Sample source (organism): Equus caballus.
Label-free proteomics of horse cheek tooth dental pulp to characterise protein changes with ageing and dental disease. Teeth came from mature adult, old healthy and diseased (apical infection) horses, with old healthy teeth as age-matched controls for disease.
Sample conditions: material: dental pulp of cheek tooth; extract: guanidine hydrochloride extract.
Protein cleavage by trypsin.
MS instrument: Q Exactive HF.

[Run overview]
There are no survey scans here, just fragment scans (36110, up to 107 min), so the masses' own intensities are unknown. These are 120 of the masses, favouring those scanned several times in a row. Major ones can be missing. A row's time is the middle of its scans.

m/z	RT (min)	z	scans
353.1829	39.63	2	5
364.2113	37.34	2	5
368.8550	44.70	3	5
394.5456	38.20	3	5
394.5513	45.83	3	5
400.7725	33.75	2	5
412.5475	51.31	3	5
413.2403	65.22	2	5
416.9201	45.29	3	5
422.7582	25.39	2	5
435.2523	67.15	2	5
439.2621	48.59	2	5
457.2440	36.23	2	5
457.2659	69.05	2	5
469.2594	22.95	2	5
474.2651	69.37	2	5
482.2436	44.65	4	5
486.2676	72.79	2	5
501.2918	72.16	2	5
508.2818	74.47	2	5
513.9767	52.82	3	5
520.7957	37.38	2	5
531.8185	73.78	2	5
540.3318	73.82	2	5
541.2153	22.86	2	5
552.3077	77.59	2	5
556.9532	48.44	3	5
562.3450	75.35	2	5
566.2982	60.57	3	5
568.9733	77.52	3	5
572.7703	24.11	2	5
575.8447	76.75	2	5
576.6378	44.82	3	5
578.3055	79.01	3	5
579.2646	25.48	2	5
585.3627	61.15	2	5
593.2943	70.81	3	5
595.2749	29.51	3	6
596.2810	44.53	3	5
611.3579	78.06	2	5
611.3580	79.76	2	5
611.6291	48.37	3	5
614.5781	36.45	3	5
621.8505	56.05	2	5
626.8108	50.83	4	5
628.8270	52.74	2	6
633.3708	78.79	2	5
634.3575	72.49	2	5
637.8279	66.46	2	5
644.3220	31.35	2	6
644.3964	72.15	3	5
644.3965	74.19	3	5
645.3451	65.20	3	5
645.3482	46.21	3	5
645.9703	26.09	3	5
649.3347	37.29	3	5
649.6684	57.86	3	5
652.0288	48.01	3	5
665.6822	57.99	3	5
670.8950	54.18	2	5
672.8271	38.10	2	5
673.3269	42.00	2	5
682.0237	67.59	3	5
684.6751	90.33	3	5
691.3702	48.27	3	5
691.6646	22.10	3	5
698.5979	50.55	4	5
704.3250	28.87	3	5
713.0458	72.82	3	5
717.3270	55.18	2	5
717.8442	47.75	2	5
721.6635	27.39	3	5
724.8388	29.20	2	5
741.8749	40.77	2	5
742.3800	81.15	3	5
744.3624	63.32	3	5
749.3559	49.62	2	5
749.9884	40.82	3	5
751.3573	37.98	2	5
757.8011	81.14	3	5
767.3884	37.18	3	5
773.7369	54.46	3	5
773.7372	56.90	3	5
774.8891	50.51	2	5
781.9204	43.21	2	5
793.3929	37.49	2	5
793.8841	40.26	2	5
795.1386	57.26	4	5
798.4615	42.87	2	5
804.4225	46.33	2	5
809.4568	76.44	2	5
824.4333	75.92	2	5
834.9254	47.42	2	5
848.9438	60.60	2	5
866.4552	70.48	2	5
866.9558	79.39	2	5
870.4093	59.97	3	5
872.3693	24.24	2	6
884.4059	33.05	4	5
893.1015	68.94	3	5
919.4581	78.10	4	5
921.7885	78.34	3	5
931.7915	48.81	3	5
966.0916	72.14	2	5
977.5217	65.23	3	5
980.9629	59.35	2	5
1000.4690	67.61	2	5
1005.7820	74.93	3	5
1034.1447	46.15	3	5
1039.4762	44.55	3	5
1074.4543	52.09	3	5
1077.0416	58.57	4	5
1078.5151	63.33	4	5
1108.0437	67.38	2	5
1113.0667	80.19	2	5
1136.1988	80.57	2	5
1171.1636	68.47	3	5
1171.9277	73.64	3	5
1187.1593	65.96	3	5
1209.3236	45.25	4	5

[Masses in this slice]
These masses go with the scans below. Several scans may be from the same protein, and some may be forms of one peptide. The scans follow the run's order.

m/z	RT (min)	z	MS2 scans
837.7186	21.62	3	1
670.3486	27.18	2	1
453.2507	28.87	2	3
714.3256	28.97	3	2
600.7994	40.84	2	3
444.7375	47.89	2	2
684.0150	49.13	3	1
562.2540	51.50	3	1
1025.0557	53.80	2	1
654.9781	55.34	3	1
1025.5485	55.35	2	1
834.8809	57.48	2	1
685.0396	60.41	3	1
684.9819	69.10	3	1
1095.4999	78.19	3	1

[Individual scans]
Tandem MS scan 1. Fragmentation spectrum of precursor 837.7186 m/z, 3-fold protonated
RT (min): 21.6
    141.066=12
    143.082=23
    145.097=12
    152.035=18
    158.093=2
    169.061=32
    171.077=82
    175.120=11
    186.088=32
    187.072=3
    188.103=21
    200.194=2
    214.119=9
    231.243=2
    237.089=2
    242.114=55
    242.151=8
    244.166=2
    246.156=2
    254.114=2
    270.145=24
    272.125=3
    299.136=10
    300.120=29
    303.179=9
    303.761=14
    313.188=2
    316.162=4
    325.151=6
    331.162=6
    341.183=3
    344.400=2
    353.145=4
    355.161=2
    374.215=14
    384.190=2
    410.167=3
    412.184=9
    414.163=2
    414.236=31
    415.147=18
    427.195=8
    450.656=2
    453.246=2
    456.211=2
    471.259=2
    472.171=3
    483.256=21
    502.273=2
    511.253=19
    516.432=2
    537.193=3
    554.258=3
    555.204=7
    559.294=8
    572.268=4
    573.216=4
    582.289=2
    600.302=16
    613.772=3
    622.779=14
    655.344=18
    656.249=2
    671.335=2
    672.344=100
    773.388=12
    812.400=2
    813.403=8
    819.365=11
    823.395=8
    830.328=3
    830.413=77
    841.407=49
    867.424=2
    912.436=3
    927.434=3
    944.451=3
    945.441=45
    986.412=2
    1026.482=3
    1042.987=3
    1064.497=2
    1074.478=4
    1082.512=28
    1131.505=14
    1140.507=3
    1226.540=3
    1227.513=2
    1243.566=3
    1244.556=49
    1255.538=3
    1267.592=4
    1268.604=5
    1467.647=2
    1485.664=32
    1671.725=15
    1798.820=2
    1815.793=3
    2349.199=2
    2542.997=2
Assigned peaks: nothing assigned
Peptide call: no peptide assigned

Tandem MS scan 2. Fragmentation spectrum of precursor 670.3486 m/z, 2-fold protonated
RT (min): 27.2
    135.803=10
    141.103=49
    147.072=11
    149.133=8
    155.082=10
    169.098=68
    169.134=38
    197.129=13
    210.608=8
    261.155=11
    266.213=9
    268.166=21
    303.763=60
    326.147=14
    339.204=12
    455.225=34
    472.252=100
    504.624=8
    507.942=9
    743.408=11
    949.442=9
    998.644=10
Assigned peaks: 261.155 is y2, 472.252 is y4, 743.408 is y7, 169.098 is b2, 268.166 is b3, 339.204 is b4, 455.225 is y4-NH3, 141.103 is a2, 169.134 is int. PV-CO, 197.129 is int. PV, 326.147 is int. PNN
Peptide call: APVAEEATVPNNK
Match confidence: very high, 99%
From: L-lactate dehydrogenase (LDHB, A0A3Q2LJK9)

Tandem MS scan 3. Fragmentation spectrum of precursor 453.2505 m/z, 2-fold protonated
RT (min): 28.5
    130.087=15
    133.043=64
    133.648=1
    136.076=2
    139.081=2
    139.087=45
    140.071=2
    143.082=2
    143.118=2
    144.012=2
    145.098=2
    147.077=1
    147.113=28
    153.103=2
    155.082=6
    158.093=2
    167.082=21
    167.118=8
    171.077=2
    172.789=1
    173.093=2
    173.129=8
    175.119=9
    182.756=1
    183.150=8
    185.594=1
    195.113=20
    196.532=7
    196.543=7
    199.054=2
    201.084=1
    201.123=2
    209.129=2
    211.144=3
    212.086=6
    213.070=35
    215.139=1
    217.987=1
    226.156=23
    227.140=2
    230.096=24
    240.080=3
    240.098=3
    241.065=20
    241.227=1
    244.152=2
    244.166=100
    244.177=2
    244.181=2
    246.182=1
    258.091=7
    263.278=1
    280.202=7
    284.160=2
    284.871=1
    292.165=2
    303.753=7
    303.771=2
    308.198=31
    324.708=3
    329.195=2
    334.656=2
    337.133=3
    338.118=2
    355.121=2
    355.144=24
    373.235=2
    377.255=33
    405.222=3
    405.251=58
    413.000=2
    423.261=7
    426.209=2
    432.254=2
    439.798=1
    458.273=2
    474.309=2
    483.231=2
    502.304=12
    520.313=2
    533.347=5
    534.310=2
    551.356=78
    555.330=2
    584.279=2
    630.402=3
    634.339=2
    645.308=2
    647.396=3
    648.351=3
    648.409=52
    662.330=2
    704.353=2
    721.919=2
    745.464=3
Assigned peaks: 147.113 is y1, 244.166 is y2, 551.356 is y5, 648.409 is y6, 324.708 is y6++, 745.464 is y7, 373.235 is y7++, 258.091 is b2, 355.144 is b3, 662.330 is b6, 130.087 is y1-NH3, 226.156 is y2-H2O, 227.140 is y2-NH3, 240.080 is b2-H2O, 337.133 is b3-H2O, 133.043 is a1, 230.096 is a2, 634.339 is a6, 167.118 is int. PP-CO, 183.150 is int. PI-CO, 195.113 is int. PP, 211.144 is int. PI, 292.165 is int. PPP, 308.198 is int. PPI, 405.251 is int. PPPI, 502.304 is int. PPPPI
Peptide call: C[+57.0215]PPPPIPK
Match confidence: very high, 98%
From: Beta-2-glycoprotein 1 (APOH, F6Z041)

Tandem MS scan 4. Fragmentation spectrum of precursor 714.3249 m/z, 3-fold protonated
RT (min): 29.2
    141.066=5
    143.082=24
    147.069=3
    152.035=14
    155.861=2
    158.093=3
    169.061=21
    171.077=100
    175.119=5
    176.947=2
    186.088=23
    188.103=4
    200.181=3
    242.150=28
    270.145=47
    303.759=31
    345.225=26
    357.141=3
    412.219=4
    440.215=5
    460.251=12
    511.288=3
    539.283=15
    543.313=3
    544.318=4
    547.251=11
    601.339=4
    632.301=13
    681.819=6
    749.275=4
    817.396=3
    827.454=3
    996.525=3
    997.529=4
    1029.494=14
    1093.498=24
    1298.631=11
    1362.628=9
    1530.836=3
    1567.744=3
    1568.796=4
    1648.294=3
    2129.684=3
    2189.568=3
Assigned peaks: nothing assigned
Peptide call: no peptide assigned

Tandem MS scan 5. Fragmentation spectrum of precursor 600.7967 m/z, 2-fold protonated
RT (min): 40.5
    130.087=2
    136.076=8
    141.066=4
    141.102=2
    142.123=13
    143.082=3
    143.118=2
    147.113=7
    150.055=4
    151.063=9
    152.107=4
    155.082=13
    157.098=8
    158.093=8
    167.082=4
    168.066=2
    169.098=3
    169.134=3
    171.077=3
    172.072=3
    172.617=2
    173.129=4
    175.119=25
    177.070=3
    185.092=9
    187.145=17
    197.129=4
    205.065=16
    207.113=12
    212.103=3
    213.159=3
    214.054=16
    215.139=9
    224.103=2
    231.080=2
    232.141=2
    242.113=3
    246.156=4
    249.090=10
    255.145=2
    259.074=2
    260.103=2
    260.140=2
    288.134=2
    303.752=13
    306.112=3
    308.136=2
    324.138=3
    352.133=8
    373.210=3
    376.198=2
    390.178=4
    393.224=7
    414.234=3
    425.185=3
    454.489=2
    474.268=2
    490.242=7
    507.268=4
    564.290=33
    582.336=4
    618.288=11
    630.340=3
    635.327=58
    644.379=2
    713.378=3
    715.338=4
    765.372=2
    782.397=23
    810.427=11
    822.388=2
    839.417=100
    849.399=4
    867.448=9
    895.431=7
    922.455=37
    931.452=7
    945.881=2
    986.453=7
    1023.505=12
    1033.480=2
Assigned peaks: 175.119 is y1, 246.156 is y2, 393.224 is y3, 507.268 is y4, 564.290 is y5, 635.327 is y6, 782.397 is y7, 839.417 is y8, 986.453 is y9, 215.139 is b2, 158.093 is y1-NH3, 376.198 is y3-NH3, 490.242 is y4-NH3, 765.372 is y7-NH3, 822.388 is y8-NH3, 922.455 is y9-CH4SO, 1023.505 is y10-CH4SO, 197.129 is b2-H2O, 187.145 is a2, 172.072 is int. GN, 177.070 is int. M[+15.9949]G-CO, 205.065 is int. M[+15.9949]G, 231.080 is int. TM[+15.9949]-H2O, 249.090 is int. TM[+15.9949], 306.112 is int. TM[+15.9949]G, 352.133 is int. M[+15.9949]GF, 390.178 is int. FAGN
Peptide call: ITM[+15.9949]GFAGNFAR
Match confidence: very high, 99%
From: Carboxylic ester hydrolase (LOC100050685, A0A9L0SFT5)

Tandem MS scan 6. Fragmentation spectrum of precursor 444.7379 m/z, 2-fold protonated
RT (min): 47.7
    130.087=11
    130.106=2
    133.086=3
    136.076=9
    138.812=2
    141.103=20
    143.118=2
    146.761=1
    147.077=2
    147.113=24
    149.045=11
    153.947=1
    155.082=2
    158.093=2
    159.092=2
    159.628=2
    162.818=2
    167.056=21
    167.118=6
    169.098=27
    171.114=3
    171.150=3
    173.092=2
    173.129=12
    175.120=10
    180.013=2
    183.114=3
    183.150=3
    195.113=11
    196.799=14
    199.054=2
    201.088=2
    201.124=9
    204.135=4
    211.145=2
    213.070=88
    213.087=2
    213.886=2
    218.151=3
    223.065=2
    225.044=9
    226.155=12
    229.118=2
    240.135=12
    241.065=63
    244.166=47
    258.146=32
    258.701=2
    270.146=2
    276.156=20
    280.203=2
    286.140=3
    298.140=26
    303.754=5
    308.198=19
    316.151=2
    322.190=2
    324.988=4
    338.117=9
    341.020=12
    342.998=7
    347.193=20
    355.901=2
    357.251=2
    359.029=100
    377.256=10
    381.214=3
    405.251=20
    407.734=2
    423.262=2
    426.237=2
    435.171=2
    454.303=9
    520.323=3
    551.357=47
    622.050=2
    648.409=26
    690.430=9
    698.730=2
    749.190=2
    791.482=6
Relative to scan 3, the neutral mass is about 17.03 Da lighter. The peaks in common include that scan's y1, y2, y5 and y6. Moved by the same mass: that scan's b2 to 241.065, b3 to 338.117.
Assigned peaks: 147.113 is y1, 244.166 is y2, 357.251 is y3, 454.303 is y4, 551.357 is y5, 648.409 is y6, 241.065 is b2, 338.117 is b3, 435.171 is b4, 130.087 is y1-NH3, 226.155 is y2-H2O, 213.070 is a2, 308.198 is int. PPI, 405.251 is int. PPPI
Peptide call: C[+39.9949]PPPPIPK
Match confidence: moderate, 75%
From: Beta-2-glycoprotein 1 (APOH, F6Z041), if the peptide is right

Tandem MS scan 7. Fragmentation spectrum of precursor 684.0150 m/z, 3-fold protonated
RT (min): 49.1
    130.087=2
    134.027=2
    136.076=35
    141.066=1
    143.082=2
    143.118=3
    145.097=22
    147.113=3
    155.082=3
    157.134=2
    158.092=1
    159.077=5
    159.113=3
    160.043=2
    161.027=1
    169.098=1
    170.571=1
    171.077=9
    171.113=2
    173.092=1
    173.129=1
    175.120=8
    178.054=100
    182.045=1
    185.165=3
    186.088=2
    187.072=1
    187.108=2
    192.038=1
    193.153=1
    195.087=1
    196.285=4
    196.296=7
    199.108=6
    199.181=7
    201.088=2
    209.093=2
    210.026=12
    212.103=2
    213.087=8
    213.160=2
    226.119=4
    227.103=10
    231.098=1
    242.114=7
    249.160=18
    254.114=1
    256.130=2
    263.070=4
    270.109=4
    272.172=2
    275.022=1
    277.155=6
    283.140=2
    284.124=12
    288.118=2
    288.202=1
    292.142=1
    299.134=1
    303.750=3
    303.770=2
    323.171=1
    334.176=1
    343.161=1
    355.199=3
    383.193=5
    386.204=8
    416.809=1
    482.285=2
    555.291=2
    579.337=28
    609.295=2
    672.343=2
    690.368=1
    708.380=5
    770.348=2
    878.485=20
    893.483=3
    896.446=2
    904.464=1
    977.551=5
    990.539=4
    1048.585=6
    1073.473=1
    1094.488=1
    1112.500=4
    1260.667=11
Assigned peaks: 175.120 is y1, 288.202 is y2, 482.285 is y4, 579.337 is y5, 708.380 is y6, 878.485 is y8, 977.551 is y9, 1048.585 is y10, 1260.667 is y12, 277.155 is b2, 334.176 is b3, 1073.473 is b10, 158.092 is y1-NH3, 690.368 is y6-H2O, 249.160 is a2, 270.109 is int. GTE-H2O, 284.124 is int. PDA, 288.118 is int. GTE, 292.142 is int. PGH, 343.161 is int. DAVG, 383.193 is int. PDAV, 136.076 is imm Y
Peptide call: YLGTEPEPDAVGLEPGHIR
Match confidence: very high, 99%
From: Sulfurtransferase (TST, F6ULU1)

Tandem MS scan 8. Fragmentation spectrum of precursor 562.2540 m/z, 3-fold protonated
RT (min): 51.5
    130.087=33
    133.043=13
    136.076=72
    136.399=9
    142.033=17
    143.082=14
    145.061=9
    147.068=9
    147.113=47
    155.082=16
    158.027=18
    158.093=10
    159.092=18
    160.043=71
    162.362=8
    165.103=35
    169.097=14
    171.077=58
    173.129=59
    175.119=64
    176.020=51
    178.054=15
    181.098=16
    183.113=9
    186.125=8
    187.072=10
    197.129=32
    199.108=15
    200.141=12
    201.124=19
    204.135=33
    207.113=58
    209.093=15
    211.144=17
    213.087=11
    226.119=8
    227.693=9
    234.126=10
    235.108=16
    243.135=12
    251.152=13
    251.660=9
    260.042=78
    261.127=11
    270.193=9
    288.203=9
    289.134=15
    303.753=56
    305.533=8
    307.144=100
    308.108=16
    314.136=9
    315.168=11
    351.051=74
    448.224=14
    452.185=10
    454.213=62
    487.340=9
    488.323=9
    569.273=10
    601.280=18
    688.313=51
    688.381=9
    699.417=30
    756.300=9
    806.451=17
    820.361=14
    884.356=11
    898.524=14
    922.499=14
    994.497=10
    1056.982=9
Assigned peaks: 147.113 is y1, 307.144 is y2, 454.213 is y3, 601.280 is y4, 688.313 is y5, 314.136 is b6++, 756.300 is b7, 884.356 is b8, 130.087 is y1-NH3, 289.134 is y2-H2O, 820.361 is b8-CH4SO, 145.061 is a2, 133.043 is imm C(cam)
Peptide call: N[+0.9840]GM[+15.9949]LHGEQISFFC[+57.0215]K
Match confidence: high, 90%
From: Beta-2-glycoprotein 1 (APOH, F6Z041)

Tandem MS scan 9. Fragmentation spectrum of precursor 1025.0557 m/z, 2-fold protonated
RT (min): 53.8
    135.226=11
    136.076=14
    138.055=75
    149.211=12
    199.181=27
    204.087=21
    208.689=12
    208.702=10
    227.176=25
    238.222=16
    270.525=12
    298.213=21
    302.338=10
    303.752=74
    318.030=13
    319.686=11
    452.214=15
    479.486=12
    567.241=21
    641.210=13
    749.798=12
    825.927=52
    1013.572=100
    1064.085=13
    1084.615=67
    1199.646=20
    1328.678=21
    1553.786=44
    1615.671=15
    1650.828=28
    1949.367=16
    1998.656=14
Assigned peaks: 1013.572 is y9, 1084.615 is y10, 1199.646 is y11, 1328.678 is y12, 1553.786 is y14, 1650.828 is y15, 825.927 is y15++, 227.176 is b2, 298.213 is b3, 199.181 is a2, 452.214 is int. PPQE, 567.241 is int. PPQED
Peptide call: ILATPPQEDAPSVNITNIR
Match confidence: high, 90%
From: Transketolase (TKT, A0A9L0SW60)

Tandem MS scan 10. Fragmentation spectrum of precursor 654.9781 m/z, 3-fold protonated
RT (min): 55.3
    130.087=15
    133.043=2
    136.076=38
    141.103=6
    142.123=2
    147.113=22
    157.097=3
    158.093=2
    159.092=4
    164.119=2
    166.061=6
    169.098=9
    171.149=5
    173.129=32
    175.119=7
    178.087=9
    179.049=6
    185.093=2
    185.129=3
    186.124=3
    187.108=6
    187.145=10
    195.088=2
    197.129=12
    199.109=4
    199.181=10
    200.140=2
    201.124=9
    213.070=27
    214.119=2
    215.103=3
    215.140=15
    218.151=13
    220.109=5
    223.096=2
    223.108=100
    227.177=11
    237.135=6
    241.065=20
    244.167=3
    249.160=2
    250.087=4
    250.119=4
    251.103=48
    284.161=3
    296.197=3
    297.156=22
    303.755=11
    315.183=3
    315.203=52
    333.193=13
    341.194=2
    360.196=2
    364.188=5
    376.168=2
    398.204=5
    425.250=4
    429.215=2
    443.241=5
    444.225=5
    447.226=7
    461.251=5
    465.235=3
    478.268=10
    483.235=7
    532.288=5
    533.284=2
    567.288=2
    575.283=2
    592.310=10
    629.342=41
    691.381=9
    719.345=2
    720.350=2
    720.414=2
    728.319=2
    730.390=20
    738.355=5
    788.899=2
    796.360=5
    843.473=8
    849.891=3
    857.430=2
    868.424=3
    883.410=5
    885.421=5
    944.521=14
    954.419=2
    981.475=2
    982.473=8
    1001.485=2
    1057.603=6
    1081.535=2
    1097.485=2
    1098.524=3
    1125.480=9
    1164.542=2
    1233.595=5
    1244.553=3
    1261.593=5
Assigned peaks: 147.113 is y1, 218.151 is y2, 315.203 is y3, 478.268 is y4, 592.310 is y5, 691.381 is y6, 241.065 is b2, 728.319 is b6, 954.419 is b8, 1125.480 is b10, 130.087 is y1-NH3, 200.140 is y2-H2O, 201.124 is y2-NH3, 575.283 is y5-NH3, 213.070 is a2, 1097.485 is a10, 341.194 is int. PSR, 429.215 is int. PFPS, 567.288 is int. PSRPE, 136.076 is imm Y
Peptide call: C[+39.9949]PFPSRPENGFVNYPAK
Match confidence: moderate, 75%
From: Beta-2-glycoprotein 1 (APOH, F6Z041), if the peptide is right

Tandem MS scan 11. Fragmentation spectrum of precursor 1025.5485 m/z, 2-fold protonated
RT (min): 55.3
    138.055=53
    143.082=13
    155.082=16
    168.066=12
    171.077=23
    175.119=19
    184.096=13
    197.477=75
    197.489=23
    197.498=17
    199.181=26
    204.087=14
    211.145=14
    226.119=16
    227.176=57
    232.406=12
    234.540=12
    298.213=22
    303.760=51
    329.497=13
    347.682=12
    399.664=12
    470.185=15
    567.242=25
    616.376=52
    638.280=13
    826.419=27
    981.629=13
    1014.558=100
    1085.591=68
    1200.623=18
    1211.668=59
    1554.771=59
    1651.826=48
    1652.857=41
Compared with scan 9, this peptide measures about 0.99 Da heavier. Recurring here: scan 9's b2 and b3. Moved by the same mass: that scan's y9 to 1014.558, y10 to 1085.591, y11 to 1200.623, y14 to 1554.771, y15 to 1651.826.
Assigned peaks: 175.119 is y1, 616.376 is y5, 1014.558 is y9, 1085.591 is y10, 1200.623 is y11, 1554.771 is y14, 1651.826 is y15, 826.419 is y15++, 227.176 is b2, 298.213 is b3, 199.181 is a2, 226.119 is int. PQ, 470.185 is int. PQED, 567.242 is int. PPQED, 638.280 is int. PPQEDA
Peptide call: ILATPPQEDAPSVN[+0.9840]ITNIR
Match confidence: very high, 98%
From: Transketolase (TKT, A0A9L0SW60)

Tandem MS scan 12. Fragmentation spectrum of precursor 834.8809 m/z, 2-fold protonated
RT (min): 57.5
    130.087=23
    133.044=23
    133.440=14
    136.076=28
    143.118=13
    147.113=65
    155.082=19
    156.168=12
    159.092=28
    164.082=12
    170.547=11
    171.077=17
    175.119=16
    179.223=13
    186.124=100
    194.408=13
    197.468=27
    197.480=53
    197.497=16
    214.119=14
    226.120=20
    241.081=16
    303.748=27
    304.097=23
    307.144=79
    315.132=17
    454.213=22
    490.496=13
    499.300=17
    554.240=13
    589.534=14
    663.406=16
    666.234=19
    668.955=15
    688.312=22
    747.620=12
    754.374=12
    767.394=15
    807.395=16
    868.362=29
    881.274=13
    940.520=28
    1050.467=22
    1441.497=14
Against scan 8, this peptide measures about 15.99 Da lighter. Recurring here: scan 8's y1, y2, y3 and y5. Moved by the same mass: that scan's b8 to 868.362.
Assigned peaks: 147.113 is y1, 307.144 is y2, 454.213 is y3, 688.312 is y5, 304.097 is b3, 554.240 is b5, 868.362 is b8, 130.087 is y1-NH3, 1050.467 is b10-H2O, 315.132 is int. GEQ, 133.044 is imm C(cam)
Peptide call: N[+0.9840]GMLHGEQISFFC[+57.0215]K
Match confidence: high, 95%
From: Beta-2-glycoprotein 1 (APOH, F6Z041)

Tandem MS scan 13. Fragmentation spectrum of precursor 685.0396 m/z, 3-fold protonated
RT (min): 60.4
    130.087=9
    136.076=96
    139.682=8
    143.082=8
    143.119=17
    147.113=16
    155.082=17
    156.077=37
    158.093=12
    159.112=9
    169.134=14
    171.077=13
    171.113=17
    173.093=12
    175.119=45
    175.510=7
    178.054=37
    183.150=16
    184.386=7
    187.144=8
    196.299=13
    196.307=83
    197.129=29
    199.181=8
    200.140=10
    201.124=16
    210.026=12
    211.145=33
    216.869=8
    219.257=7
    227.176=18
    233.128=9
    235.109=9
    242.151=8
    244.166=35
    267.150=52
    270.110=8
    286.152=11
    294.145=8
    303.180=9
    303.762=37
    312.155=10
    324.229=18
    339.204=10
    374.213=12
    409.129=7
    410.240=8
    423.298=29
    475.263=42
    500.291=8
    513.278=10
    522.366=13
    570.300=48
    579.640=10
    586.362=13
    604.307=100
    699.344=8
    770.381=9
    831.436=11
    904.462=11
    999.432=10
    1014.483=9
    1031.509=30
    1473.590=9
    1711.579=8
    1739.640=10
Assigned peaks: 175.119 is y1, 303.180 is y2, 374.213 is y3, 475.263 is y4, 604.307 is y5, 831.436 is y7, 1031.509 is y9, 171.113 is b2, 242.151 is b3, 158.093 is y1-NH3, 286.152 is y2-NH3, 294.145 is y5-NH3++, 1014.483 is y9-NH3, 410.240 is b5-H2O, 143.119 is a2, 312.155 is int. DPV
Peptide call: LGASVIGIDPVAENIETAQR
Match confidence: high, 90%
From: Ubiquinone biosynthesis O-methyltransferase, mitochondrial (COQ3, A0A9L0R060)

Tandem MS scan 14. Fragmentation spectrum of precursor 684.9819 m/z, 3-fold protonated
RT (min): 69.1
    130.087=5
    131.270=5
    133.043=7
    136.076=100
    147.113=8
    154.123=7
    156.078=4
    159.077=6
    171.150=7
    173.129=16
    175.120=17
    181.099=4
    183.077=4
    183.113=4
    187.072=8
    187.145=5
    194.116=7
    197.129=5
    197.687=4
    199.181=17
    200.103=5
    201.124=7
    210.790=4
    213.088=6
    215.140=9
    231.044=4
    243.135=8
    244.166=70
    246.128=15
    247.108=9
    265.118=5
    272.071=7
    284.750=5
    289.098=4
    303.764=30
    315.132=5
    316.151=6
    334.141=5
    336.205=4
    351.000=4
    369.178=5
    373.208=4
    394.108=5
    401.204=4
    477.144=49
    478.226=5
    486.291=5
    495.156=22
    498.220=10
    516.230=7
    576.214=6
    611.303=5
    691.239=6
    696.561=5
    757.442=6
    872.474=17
Assigned peaks: 147.113 is y1, 244.166 is y2, 486.291 is y4, 757.442 is y7, 872.474 is y8, 231.044 is b2, 394.108 is b3, 495.156 is b4, 130.087 is y1-NH3, 477.144 is b4-H2O, 576.214 is b5-H2O, 691.239 is b6-H2O, 159.077 is int. GT, 173.129 is int. TV-CO, 183.113 is int. TV-H2O, 187.072 is int. DA, 187.145 is int. TI-CO, 197.129 is int. TI-H2O, 200.103 is int. AQ, 201.124 is int. TV, 215.140 is int. TI, 243.135 is int. IE, 247.108 is int. YT-H2O, 265.118 is int. YT, 289.098 is int. QC[+57.0215], 315.132 is int. DAQ, 316.151 is int. TVD, 401.204 is int. GTIE, 133.043 is imm C(cam), 136.076 is imm Y
Peptide call: C[+39.9949]SYTVDAQC[+57.0215]IDGTIEIPK
Match confidence: low, 40%
From: Beta-2-glycoprotein 1 (APOH, F6Z041), if the peptide is right

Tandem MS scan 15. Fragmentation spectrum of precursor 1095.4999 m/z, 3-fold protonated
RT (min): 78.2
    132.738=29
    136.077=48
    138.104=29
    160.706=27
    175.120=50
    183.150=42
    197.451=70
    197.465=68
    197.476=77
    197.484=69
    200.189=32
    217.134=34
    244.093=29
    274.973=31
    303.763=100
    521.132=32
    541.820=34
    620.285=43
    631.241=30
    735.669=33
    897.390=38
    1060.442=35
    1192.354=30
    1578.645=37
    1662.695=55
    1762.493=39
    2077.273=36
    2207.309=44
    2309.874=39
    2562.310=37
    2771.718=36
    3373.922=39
Assigned peaks: 175.120 is y1, 620.285 is y5, 897.390 is y7, 1662.695 is y13, 136.077 is imm Y
Peptide call: TAGYGINILGM[+15.9949]DPLSTPFDNEYYNGLC[+57.0215]DR as its M+2 isotope
Match confidence: very low, 35%
Competing matches: TAGYGINILGMDP[+15.9949]LSTPFDNEYYNGLC[+57.0215]DR as its M+2 isotope [very low, 25%]
The doubt is over which residue is modified.
From: Complement component C9 (C9, P48770), if the peptide is right

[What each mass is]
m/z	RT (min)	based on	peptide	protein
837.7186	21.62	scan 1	unknown	-
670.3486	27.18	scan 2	APVAEEATVPNNK	LDHB
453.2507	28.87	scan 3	C[+57.0215]PPPPIPK	APOH
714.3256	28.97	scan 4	unknown	-
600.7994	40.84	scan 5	ITM[+15.9949]GFAGNFAR	Carboxylic ester hydrolase (A0A9L0SFT5)
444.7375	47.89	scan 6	C[+39.9949]PPPPIPK (uncertain)	APOH, if the peptide is right
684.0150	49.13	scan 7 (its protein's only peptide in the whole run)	YLGTEPEPDAVGLEPGHIR	TST (rests on one peptide)
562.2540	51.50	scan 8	N[+0.9840]GM[+15.9949]LHGEQISFFC[+57.0215]K	APOH
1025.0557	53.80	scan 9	ILATPPQEDAPSVNITNIR	TKT
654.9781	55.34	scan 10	C[+39.9949]PFPSRPENGFVNYPAK (uncertain)	APOH, if the peptide is right
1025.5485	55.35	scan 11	ILATPPQEDAPSVN[+0.9840]ITNIR	TKT
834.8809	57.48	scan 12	N[+0.9840]GMLHGEQISFFC[+57.0215]K	APOH
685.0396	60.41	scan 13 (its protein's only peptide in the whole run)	LGASVIGIDPVAENIETAQR	COQ3 (rests on one peptide)
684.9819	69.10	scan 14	C[+39.9949]SYTVDAQC[+57.0215]IDGTIEIPK (only a guess)	APOH, if the peptide is right
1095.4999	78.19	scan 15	TAGYGINILGM[+15.9949]DPLSTPFDNEYYNGLC[+57.0215]DR as its M+2 isotope (only a guess)	C9, if the peptide is right

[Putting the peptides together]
- Scans 3, 8 and 12: 2 peptides of Beta-2-glycoprotein 1 (APOH, F6Z041). These scans cover residues 142-149 and 288-301 of its 345 residues. Scans 6, 10 and 14 may belong here too.